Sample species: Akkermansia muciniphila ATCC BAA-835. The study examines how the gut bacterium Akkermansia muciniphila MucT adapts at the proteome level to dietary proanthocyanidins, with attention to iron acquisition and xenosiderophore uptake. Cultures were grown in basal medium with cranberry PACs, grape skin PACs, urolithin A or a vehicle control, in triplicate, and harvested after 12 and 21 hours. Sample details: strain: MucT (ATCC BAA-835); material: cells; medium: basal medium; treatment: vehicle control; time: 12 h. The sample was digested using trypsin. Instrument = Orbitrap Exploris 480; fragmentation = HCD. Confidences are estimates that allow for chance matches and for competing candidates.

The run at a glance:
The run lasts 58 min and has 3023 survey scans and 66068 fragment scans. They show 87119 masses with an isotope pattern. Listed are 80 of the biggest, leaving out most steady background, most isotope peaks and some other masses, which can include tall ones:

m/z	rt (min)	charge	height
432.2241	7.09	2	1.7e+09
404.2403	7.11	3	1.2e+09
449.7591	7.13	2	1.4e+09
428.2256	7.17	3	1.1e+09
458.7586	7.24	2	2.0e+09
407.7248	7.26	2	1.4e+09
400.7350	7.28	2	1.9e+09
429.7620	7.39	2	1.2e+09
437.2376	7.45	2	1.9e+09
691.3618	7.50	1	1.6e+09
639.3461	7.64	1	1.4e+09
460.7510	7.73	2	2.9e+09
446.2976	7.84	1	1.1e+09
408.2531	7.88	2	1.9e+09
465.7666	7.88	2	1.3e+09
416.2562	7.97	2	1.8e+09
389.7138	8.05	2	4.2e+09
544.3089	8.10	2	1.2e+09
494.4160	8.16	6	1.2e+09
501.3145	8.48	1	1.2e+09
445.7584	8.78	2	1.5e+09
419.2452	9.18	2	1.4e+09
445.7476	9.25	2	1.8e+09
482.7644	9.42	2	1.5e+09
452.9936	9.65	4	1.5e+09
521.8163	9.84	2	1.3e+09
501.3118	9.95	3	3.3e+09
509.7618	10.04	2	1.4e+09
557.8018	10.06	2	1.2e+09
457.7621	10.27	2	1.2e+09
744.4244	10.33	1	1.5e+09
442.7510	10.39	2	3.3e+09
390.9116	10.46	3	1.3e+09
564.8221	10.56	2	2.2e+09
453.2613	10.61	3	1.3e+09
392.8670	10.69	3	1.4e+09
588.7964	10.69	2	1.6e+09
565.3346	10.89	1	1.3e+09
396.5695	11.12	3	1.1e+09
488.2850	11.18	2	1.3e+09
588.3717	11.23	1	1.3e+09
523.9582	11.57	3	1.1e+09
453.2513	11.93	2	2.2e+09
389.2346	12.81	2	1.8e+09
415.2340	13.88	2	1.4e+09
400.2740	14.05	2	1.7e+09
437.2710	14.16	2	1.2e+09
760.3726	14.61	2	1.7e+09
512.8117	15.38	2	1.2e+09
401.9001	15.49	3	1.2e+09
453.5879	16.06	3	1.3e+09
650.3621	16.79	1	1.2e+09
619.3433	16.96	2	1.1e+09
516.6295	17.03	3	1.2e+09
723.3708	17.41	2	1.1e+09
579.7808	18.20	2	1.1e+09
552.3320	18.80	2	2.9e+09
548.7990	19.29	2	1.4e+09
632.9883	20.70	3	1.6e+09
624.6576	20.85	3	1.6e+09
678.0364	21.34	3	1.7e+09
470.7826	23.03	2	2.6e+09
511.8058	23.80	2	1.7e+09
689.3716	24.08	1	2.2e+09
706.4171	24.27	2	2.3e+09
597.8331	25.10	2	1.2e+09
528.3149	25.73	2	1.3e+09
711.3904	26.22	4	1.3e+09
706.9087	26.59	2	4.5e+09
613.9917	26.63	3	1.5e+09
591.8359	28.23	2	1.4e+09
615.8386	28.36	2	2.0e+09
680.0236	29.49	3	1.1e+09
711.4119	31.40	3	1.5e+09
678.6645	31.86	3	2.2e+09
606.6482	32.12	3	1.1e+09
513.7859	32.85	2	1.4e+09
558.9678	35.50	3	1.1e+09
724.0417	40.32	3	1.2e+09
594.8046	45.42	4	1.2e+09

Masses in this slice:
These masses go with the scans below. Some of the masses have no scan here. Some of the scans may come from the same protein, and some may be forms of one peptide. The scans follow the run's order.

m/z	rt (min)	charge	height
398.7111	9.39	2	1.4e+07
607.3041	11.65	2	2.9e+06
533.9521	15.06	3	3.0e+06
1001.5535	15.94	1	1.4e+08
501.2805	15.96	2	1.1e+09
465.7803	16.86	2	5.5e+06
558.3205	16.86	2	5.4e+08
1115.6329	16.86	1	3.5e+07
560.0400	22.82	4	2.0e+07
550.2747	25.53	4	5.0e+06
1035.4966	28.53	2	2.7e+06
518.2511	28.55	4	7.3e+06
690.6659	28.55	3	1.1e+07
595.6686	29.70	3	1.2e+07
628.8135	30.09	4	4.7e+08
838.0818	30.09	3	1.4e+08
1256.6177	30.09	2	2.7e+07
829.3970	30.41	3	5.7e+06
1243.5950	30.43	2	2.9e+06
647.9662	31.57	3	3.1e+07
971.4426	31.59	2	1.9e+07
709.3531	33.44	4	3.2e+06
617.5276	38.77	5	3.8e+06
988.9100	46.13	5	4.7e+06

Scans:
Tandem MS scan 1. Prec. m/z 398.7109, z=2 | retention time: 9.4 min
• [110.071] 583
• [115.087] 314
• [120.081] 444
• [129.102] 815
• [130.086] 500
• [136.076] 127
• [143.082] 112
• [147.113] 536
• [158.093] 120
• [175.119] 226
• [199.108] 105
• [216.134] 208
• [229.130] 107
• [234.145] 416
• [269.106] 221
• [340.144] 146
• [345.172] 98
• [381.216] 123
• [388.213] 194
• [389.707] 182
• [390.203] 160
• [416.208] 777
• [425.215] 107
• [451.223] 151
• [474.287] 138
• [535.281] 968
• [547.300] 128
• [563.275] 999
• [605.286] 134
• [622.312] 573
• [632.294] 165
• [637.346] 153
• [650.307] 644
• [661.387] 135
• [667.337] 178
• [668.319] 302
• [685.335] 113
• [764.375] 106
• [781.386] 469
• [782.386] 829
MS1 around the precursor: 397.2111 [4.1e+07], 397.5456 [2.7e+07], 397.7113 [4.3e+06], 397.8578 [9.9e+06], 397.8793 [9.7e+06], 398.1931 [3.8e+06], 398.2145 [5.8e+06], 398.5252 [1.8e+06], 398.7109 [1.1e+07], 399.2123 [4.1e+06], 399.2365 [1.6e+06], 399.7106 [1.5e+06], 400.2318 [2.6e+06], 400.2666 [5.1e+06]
Explained peaks:
147.113 y1
234.145 y2
381.216 y3
345.172 b3
416.208 b4
563.275 b5
650.307 b6
129.102 y1-H2O
130.086 y1-NH3
216.134 y2-H2O
632.294 b6-H2O
388.213 a4
535.281 a5
622.312 a6
389.707 prec-H2O++
120.081 immonium F
Top hit: RMGAFSK (confidence 0.98)
From: threonine ammonia-lyase (Amuc_0585, B2UPE5)

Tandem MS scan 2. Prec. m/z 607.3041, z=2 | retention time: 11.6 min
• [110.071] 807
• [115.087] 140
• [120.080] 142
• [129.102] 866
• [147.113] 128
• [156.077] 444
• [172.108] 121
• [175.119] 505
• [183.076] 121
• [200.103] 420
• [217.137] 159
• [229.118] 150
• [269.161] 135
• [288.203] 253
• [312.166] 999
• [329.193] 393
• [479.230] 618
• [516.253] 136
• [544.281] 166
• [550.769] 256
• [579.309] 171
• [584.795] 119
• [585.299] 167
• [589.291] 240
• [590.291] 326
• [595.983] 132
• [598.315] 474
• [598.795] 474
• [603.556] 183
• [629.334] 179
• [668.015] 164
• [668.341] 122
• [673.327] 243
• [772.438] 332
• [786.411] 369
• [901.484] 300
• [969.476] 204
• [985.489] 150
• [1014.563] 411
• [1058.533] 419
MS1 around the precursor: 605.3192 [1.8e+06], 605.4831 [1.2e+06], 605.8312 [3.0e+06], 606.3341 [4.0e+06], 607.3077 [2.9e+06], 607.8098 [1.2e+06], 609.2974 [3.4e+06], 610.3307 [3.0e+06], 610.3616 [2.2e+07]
Explained peaks:
156.077 y1
969.476 y9
550.769 y10++
1058.533 b10
217.137 a2
598.315 prec-H2O++
598.795 prec-NH3++
110.071 immonium H
Top hit: IMGSRQLTGNH (confidence 0.85)
From: threonine ammonia-lyase (Amuc_0585, B2UPE5)

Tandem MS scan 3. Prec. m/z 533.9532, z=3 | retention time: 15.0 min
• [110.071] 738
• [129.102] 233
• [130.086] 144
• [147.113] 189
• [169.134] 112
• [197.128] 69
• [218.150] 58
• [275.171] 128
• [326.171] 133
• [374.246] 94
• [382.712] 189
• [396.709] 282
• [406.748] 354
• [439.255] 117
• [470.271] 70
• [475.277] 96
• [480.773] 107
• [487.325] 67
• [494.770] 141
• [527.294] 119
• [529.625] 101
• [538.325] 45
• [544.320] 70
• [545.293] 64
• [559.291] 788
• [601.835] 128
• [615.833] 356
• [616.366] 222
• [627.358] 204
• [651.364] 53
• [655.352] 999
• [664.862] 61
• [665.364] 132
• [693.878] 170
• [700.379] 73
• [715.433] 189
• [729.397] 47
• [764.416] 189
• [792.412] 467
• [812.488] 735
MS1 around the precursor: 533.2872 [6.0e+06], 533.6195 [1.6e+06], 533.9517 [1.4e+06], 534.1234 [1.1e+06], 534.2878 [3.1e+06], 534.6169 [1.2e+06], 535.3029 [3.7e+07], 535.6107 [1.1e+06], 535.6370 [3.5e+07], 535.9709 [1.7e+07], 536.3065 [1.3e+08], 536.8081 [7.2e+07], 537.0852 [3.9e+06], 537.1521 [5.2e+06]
Explained peaks: no ion series assigned
Top hit: none found

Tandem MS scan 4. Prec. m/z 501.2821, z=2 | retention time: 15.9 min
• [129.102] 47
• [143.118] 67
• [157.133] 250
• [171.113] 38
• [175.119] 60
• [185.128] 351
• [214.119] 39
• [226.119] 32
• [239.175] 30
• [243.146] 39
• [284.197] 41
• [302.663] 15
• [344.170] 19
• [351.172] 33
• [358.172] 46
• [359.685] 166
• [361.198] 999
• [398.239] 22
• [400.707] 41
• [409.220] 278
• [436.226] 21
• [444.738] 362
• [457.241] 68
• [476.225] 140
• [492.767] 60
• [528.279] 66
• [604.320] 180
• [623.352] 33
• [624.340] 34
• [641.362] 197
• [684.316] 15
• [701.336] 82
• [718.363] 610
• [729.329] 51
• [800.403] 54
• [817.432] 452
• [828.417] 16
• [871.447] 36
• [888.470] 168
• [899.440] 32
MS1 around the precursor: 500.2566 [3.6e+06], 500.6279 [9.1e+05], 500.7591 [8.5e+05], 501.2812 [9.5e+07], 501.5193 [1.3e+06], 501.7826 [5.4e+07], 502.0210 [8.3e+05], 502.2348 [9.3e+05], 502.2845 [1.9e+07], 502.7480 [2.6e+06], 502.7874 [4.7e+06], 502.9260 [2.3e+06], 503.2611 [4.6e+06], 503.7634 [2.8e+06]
Explained peaks:
175.119 y1
361.198 y2
476.225 y3
604.320 y4
302.663 y4++
718.363 y5
359.685 y5++
817.432 y6
409.220 y6++
888.470 y7
444.738 y7++
185.128 b2
284.197 b3
398.239 b4
641.362 b6
344.170 y2-NH3
701.336 y5-NH3
351.172 y5-NH3++
800.403 y6-NH3
400.707 y6-NH3++
871.447 y7-NH3
436.226 y7-NH3++
623.352 b6-H2O
624.340 b6-NH3
157.133 a2
492.767 prec-NH3++
143.118 internal-AV-CO
171.113 internal-AV
214.119 internal-VN
243.146 internal-NK
358.172 internal-NKD
457.241 internal-VNKD
Top hit: LAVNKDWR (confidence 0.99)
From: Small ribosomal subunit protein uS3 (rpsC, B2UMT3)

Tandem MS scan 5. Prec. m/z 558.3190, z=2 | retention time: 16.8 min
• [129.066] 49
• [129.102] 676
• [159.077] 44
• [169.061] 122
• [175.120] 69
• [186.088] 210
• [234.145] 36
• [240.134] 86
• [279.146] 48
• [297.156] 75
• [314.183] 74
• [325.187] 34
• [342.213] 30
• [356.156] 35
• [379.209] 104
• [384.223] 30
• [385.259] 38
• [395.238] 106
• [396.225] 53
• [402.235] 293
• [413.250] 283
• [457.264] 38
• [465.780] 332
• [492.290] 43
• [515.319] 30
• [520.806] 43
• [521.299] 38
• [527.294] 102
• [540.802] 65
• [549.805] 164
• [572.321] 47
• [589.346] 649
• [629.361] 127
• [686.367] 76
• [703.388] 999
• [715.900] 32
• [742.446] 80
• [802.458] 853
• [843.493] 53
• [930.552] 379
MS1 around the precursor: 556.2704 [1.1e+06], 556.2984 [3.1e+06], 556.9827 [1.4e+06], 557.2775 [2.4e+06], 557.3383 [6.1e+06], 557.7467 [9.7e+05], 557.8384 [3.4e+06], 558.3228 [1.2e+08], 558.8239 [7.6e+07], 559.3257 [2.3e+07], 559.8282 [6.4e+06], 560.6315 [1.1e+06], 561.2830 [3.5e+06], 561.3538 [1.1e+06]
Explained peaks:
175.120 y1
379.209 y3
492.290 y4
589.346 y5
703.388 y6
802.458 y7
930.552 y8
465.780 y8++
186.088 b2
314.183 b3
413.250 b4
527.294 b5
572.321 y5-NH3
686.367 y6-NH3
457.264 y8-NH3++
521.299 y9-NH3++
169.061 b2-NH3
297.156 b3-NH3
395.238 b4-H2O
396.225 b4-NH3
385.259 a4
549.805 prec-NH3++
325.187 internal-NPI
342.213 internal-KVN
Top hit: GQKVNPIGFR (confidence 0.99)
From: Small ribosomal subunit protein uS3 (rpsC, B2UMT3)
Looks chimeric with: TGNTINIPASK [z=2] - b2 159.077, y2 234.145, y4 402.235, y5 515.319, y6 629.361, y7 742.446, y8 843.493

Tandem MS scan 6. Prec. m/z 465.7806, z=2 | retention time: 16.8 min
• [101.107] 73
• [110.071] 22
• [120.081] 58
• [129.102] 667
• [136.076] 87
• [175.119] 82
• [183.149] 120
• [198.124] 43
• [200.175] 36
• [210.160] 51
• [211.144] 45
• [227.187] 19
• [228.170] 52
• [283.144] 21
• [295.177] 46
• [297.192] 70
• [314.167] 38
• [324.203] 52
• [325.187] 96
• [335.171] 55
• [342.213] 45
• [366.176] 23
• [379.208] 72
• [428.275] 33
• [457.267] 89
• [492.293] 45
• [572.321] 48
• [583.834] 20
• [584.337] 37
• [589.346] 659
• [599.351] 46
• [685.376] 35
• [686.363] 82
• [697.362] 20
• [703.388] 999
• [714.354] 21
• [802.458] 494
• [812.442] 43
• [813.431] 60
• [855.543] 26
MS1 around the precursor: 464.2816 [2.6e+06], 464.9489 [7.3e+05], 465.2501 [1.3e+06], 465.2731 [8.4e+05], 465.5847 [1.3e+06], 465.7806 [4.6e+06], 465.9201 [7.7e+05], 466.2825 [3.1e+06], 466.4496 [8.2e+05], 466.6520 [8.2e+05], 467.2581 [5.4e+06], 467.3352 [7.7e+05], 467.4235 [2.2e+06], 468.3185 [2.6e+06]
Relative to scan 5, the neutral mass is about 185.08 Da lighter. The two peak together, so the shorter may have broken off the longer in the ion source. The peaks in common include scan 5's y1, y3, y4, y5, y6 and y7. Moved by the same mass: scan 5's b4 to 228.170 (b2 here), b5 to 342.213 (b3 here).
Explained peaks:
175.119 y1
379.208 y3
492.293 y4
589.346 y5
295.177 y5++
703.388 y6
802.458 y7
228.170 b2
342.213 b3
572.321 y5-NH3
686.363 y6-NH3
210.160 b2-H2O
211.144 b2-NH3
324.203 b3-H2O
325.187 b3-NH3
101.107 a1
200.175 a2
457.267 prec-NH3++
120.081 immonium F
Top hit: KVNPIGFR (confidence 0.99)
From: Small ribosomal subunit protein uS3 (rpsC, B2UMT3)

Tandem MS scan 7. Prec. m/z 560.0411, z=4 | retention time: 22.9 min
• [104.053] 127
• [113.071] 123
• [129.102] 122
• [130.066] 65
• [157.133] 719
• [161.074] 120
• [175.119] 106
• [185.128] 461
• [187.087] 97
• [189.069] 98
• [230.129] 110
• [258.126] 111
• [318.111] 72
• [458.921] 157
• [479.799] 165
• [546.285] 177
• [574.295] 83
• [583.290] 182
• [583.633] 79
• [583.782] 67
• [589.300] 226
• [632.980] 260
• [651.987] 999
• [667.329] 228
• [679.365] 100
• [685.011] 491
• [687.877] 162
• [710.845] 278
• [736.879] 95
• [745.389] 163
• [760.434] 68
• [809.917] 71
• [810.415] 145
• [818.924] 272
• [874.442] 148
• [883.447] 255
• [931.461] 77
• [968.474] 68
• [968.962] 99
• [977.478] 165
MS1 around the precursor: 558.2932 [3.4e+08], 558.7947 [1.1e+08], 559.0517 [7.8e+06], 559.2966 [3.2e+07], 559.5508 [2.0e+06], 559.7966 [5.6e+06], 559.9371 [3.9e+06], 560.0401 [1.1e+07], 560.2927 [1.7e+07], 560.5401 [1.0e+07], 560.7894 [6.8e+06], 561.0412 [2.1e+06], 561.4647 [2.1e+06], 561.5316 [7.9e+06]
Explained peaks:
175.119 y1
479.799 y7++
687.877 y11++
458.921 y11+++
745.389 y12++
818.924 y13++
546.285 y13+++
883.447 y14++
589.300 y14+++
632.980 y15+++
977.478 y16++
651.987 y16+++
685.011 y17+++
185.128 b2
679.365 y11-NH3++
736.879 y12-NH3++
809.917 y13-H2O++
810.415 y13-NH3++
874.442 y14-H2O++
968.474 y16-H2O++
968.962 y16-NH3++
583.290 b6-H2O
157.133 a2
161.074 internal-GM-CO
189.069 internal-GM
318.111 internal-GME
104.053 immonium M
Top hit: ALVGMEFDTAEDRETIRKR (confidence 0.99)
From: threonine ammonia-lyase (Amuc_0585, B2UPE5)

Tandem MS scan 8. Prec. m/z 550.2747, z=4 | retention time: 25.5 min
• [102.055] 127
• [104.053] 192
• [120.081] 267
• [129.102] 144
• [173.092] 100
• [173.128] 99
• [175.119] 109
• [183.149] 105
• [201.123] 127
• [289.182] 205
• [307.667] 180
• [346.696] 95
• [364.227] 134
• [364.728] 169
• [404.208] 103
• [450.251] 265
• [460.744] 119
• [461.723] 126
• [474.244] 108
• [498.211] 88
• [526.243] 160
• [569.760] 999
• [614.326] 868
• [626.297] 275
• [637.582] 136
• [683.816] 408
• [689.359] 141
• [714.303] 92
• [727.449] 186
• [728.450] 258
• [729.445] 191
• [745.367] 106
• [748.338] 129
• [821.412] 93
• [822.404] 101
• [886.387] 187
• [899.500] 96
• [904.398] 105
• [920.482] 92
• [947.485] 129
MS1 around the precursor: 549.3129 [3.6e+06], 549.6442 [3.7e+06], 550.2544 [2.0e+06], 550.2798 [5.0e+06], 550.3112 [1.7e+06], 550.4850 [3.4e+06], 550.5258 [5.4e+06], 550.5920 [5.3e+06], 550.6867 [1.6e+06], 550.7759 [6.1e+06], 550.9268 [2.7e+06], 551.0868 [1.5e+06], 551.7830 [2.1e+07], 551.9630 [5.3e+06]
Explained peaks:
175.119 y1
289.182 y4++
346.696 y5++
404.208 y6++
461.723 y7++
526.243 y8++
569.760 y9++
626.297 y10++
683.816 y11++
748.338 y12++
886.387 y14++
129.102 b2++
947.485 b8
474.244 b8++
173.128 internal-IS-CO
201.123 internal-IS
102.055 immonium E
120.081 immonium F
Top hit: KKGIEFEDISEDDDVRFR (confidence 0.99)
From: threonine ammonia-lyase (Amuc_0585, B2UPE5)

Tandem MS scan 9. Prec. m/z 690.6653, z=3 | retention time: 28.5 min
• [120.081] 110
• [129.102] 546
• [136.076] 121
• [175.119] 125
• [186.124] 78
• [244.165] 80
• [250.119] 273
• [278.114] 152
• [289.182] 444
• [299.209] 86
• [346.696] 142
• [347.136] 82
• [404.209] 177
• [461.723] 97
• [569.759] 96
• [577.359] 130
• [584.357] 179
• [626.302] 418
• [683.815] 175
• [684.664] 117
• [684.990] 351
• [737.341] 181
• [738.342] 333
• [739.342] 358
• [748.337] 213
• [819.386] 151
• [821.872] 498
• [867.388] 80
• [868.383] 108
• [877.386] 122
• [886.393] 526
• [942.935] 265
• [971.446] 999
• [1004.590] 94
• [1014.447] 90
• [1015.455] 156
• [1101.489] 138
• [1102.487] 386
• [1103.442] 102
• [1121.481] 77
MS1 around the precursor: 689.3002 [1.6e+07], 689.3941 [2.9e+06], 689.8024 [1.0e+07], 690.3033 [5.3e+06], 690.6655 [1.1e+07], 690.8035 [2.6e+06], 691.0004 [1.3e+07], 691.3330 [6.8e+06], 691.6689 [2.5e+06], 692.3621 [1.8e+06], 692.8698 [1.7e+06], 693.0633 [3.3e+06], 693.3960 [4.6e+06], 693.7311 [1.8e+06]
Relative to scan 8, this peptide measures about 128.10 Da lighter. The peaks in common include scan 8's y5++, y6++, y7++, y9++, y10++, y11++, y12++ and y14++. Moved by the same mass: scan 8's b8 to 819.386 (b7 here).
Explained peaks:
175.119 y1
577.359 y4
289.182 y4++
346.696 y5++
404.209 y6++
461.723 y7++
569.759 y9++
626.302 y10++
683.815 y11++
748.337 y12++
821.872 y13++
886.393 y14++
942.935 y15++
971.446 y16++
186.124 b2
299.209 b3
819.386 b7
1121.481 y9-NH3
877.386 y14-H2O++
684.664 prec-H2O+++
684.990 prec-NH3+++
120.081 immonium F
Top hit: KGIEFEDISEDDDVRFR (confidence 0.99)
From: threonine ammonia-lyase (Amuc_0585, B2UPE5)

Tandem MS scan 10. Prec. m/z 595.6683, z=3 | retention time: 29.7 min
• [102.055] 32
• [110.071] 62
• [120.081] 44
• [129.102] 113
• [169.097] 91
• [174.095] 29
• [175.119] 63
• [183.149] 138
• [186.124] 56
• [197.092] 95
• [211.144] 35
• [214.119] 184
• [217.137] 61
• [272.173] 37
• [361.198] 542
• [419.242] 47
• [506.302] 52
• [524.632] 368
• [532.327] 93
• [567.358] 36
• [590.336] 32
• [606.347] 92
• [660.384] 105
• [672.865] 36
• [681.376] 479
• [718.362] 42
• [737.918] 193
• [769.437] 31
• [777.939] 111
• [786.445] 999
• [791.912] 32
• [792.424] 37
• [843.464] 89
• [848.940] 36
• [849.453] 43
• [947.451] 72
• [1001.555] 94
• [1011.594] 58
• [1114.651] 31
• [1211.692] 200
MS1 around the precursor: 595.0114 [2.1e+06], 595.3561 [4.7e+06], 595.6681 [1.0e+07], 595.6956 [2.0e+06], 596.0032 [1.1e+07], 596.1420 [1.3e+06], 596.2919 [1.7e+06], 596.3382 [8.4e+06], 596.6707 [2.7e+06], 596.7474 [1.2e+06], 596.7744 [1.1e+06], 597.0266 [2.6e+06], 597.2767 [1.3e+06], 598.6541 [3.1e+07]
Relative to scan 4, this peptide measures about 783.43 Da heavier. The peaks in common include that scan's y1, y2 and y5.
Explained peaks:
175.119 y1
361.198 y2
718.362 y5
1001.555 y8
681.376 y11++
737.918 y12++
786.445 y13++
524.632 y13+++
843.464 y14++
214.119 b2
672.865 y11-NH3++
197.092 b2-NH3
186.124 a2
183.149 internal-PI-CO
211.144 internal-PI
120.081 immonium F
Top hit: VNPIGFRLAVNKDWR (confidence 0.99)
From: Small ribosomal subunit protein uS3 (rpsC, B2UMT3)

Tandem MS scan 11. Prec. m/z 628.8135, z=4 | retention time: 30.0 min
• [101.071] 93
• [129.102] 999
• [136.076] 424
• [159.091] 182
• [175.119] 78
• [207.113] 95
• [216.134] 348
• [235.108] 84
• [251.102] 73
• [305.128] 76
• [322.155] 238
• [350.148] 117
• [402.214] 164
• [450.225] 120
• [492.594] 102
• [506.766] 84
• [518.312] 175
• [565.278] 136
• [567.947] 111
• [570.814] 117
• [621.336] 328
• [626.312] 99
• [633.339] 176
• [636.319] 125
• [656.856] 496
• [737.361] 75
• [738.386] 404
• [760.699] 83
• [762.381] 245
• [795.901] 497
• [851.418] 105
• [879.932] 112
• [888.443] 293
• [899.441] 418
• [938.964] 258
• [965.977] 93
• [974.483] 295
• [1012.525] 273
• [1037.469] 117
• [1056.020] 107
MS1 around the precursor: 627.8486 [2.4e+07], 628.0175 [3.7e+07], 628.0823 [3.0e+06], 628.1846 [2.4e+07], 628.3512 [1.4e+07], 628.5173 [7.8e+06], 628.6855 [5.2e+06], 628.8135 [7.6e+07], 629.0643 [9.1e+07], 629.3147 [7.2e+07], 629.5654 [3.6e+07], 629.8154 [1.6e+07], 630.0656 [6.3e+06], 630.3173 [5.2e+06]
Explained peaks:
175.119 y1
518.312 y4
633.339 y5
762.381 y6
899.441 y7
450.225 y7++
1012.525 y8
506.766 y8++
570.814 y9++
621.336 y10++
656.856 y11++
738.386 y12++
492.594 y12+++
795.901 y13++
888.443 y15++
938.964 y16++
626.312 y16+++
974.483 y17++
1056.020 y18++
216.134 b2
402.214 b3
565.278 b4
636.319 b5
737.361 b6
1037.469 b9
851.418 y14-NH3++
879.932 y15-NH3++
965.977 y17-NH3++
207.113 internal-YA-CO
235.108 internal-YA
322.155 internal-WY-CO
350.148 internal-WY
101.071 immonium Q
136.076 immonium Y
159.091 immonium W
Top hit: SKWYATGQDYATKLHEDLVMR (confidence 0.99)
From: Small ribosomal subunit protein uS3 (rpsC, B2UMT3)

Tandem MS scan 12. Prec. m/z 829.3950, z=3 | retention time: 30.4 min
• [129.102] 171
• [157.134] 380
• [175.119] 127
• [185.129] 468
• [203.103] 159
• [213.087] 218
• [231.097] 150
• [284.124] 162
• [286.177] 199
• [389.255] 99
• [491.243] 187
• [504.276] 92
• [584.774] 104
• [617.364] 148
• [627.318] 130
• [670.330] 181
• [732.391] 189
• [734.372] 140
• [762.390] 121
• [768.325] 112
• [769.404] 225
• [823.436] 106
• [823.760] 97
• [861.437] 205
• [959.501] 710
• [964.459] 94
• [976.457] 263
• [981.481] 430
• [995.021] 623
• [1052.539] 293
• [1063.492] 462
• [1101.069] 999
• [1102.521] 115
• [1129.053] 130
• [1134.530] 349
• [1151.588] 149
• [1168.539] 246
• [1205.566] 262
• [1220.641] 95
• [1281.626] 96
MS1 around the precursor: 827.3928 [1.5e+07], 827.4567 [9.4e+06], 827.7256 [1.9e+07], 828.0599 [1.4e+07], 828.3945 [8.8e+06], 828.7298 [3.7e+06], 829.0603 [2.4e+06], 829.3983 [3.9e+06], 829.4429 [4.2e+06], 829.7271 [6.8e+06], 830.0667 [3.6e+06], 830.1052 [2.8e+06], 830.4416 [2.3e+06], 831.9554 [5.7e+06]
Explained peaks:
175.119 y1
389.255 y3
504.276 y4
617.364 y5
732.391 y6
861.437 y7
976.457 y8
1063.492 y9
1134.530 y10
1205.566 y11
231.097 b2
768.325 b7
964.459 b9
1168.539 b11
584.774 b11++
1281.626 b12
213.087 b2-H2O
203.103 a2
Top hit: TEGNTQHPVFGIAASDEDLDTIR (confidence 0.90)
From: threonine ammonia-lyase (Amuc_0585, B2UPE5)
Looks chimeric with: ALTPDAPVLRGTAQNPDVYFQGR [z=3] - b2 185.129, b3 286.177, y5 670.330, y6 769.404, y8 981.481

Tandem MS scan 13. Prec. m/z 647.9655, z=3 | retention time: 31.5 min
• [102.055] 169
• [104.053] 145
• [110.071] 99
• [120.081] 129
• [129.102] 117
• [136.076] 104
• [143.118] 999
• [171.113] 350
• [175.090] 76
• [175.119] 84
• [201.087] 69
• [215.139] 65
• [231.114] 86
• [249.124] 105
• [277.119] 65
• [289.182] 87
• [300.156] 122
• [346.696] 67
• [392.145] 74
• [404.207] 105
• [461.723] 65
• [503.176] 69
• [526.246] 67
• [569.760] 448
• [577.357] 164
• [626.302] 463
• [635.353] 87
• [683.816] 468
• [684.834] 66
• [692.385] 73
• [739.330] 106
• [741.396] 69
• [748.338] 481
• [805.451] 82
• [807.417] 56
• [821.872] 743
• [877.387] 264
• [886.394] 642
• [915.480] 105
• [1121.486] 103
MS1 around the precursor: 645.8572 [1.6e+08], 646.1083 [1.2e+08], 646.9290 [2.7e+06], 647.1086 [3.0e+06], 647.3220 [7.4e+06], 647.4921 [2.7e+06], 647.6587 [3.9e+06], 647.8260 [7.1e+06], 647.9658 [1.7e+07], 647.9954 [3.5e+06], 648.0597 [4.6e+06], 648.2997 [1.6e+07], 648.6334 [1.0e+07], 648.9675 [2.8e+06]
Relative to scan 9, the neutral mass is about 128.10 Da lighter. Recurring here: scan 9's y6++, y7++, y9++, y10++, y11++, y12++, y13++ and y14++. Moved by the same mass: scan 9's b3 to 171.113 (b2 here).
Explained peaks:
175.119 y1
577.357 y4
289.182 y4++
692.385 y5
346.696 y5++
807.417 y6
404.207 y6++
461.723 y7++
526.246 y8++
569.760 y9++
626.302 y10++
683.816 y11++
748.338 y12++
821.872 y13++
886.394 y14++
171.113 b2
300.156 b3
1121.486 y9-NH3
739.330 y12-H2O++
877.387 y14-H2O++
143.118 a2
249.124 internal-EF-CO
277.119 internal-EF
392.145 internal-FED
102.055 immonium E
120.081 immonium F
Top hit: GIEFEDISEDDDVRFR (confidence 0.99)
From: threonine ammonia-lyase (Amuc_0585, B2UPE5)

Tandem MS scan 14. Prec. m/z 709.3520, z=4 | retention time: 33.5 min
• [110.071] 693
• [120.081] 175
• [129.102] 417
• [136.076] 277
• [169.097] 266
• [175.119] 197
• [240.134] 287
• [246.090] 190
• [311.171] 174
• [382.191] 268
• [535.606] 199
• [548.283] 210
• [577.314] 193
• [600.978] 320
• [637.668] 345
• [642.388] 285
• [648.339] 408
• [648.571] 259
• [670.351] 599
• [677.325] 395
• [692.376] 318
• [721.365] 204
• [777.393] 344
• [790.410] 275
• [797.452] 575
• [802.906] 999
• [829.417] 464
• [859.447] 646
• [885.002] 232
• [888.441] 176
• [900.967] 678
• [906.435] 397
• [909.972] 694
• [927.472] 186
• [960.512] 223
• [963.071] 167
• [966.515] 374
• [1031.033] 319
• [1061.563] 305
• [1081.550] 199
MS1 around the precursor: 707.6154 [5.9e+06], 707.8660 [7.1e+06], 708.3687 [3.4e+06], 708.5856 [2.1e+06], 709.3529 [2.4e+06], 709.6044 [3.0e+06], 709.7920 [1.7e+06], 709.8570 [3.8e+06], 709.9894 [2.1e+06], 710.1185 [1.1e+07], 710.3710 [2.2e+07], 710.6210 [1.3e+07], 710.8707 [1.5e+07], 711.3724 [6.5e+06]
Explained peaks:
175.119 y1
548.283 y4
677.325 y5
790.410 y6
927.472 y7
692.376 y11++
1081.550 y17++
721.365 y17+++
382.191 b3
110.071 immonium H
120.081 immonium F
136.076 immonium Y
Top hit: MIHYQPELC(pam)QHPLFVHIEFPER (confidence 0.35)
From: threonine ammonia-lyase (Amuc_0585, B2UPE5), if the peptide is right

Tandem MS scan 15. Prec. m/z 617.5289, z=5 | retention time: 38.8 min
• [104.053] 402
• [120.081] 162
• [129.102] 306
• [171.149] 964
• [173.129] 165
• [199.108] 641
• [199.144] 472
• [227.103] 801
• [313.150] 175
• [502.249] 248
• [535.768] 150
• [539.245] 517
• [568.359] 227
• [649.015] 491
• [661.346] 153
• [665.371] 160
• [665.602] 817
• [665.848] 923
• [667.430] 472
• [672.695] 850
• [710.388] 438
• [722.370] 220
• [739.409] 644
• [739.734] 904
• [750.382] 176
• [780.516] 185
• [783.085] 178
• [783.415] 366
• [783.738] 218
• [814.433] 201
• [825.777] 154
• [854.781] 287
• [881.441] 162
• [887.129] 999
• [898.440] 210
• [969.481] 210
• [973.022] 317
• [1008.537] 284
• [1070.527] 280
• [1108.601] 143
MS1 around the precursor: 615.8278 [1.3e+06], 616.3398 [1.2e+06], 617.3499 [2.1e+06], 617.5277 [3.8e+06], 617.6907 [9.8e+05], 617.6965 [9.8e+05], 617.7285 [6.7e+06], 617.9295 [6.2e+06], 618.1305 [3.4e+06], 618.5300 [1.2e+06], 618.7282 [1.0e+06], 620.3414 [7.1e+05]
Explained peaks:
502.249 y4
750.382 y12++
814.433 y13++
973.022 y16++
649.015 y16+++
1008.537 y17++
672.695 y17+++
710.388 y18+++
1108.601 y19++
739.409 y19+++
783.085 y20+++
825.777 y22+++
854.781 y23+++
887.129 y24+++
199.144 b2
129.102 y1-H2O
171.149 a2
199.108 internal-PE-CO
227.103 internal-PE
313.150 internal-PSGA
539.245 internal-PEPSGA
104.053 immonium M
120.081 immonium F
783.415 y20+++ isotope
Top hit: VVPEPSGAMSLAGFLKQWNRGEVKPEEK (confidence 0.90)
From: threonine ammonia-lyase (Amuc_0585, B2UPE5)

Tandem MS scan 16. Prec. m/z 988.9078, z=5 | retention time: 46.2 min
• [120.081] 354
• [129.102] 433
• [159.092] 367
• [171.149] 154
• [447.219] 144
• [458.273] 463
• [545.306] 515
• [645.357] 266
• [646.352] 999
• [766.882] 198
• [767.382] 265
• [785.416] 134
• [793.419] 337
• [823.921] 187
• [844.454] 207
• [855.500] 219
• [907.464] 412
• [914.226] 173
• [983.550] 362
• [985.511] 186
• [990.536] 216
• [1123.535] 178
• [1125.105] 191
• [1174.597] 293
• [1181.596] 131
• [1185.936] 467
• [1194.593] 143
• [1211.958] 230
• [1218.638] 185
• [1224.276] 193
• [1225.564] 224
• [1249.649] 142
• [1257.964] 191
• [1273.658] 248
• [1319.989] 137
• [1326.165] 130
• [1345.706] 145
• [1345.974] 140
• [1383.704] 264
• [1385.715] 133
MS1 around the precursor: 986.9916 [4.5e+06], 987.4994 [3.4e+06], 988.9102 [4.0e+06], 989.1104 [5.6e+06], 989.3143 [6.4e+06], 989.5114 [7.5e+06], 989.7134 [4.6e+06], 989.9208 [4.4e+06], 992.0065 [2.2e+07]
Explained peaks: no ion series assigned
Top hit: not identified

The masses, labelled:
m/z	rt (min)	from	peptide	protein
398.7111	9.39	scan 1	RMGAFSK	threonine ammonia-lyase (B2UPE5)
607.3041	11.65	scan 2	IMGSRQLTGNH	threonine ammonia-lyase (B2UPE5)
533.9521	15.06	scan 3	unknown	-
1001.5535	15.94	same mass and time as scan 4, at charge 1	LAVNKDWR	rpsC
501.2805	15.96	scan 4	LAVNKDWR	rpsC
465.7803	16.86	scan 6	KVNPIGFR	rpsC
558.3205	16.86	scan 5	GQKVNPIGFR	rpsC
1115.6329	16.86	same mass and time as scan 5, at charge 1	GQKVNPIGFR	rpsC
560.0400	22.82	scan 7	ALVGMEFDTAEDRETIRKR	threonine ammonia-lyase (B2UPE5)
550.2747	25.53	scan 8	KKGIEFEDISEDDDVRFR	threonine ammonia-lyase (B2UPE5)
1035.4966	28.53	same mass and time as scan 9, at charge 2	KGIEFEDISEDDDVRFR	threonine ammonia-lyase (B2UPE5)
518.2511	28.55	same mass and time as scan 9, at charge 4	KGIEFEDISEDDDVRFR	threonine ammonia-lyase (B2UPE5)
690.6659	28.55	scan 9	KGIEFEDISEDDDVRFR	threonine ammonia-lyase (B2UPE5)
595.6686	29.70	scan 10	VNPIGFRLAVNKDWR	rpsC
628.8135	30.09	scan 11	SKWYATGQDYATKLHEDLVMR	rpsC
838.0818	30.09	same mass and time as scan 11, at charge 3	SKWYATGQDYATKLHEDLVMR	rpsC
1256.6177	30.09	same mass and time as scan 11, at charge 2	SKWYATGQDYATKLHEDLVMR	rpsC
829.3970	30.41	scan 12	TEGNTQHPVFGIAASDEDLDTIR	threonine ammonia-lyase (B2UPE5)
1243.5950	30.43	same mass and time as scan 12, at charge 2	TEGNTQHPVFGIAASDEDLDTIR	threonine ammonia-lyase (B2UPE5)
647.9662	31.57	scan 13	GIEFEDISEDDDVRFR	threonine ammonia-lyase (B2UPE5)
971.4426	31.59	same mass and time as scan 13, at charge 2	GIEFEDISEDDDVRFR	threonine ammonia-lyase (B2UPE5)
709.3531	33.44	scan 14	MIHYQPELC(pam)QHPLFVHIEFPER (only a guess)	threonine ammonia-lyase (B2UPE5), if the peptide is right
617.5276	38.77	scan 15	VVPEPSGAMSLAGFLKQWNRGEVKPEEK	threonine ammonia-lyase (B2UPE5)
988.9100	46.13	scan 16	unknown	-

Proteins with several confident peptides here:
- Scans 1, 2, 7, 8, 9, 12, 13 and 15: 8 peptides of threonine ammonia-lyase (Amuc_0585, B2UPE5). These scans cover residues 298-325, 389-411, 416-433, 487-511 and 528-538 of its 538 residues. Scan 14 may belong here too.
- Scans 4, 5, 6, 10 and 11: 5 peptides of Small ribosomal subunit protein uS3 (rpsC, B2UMT3). These scans cover residues 2-40 of its 229 residues.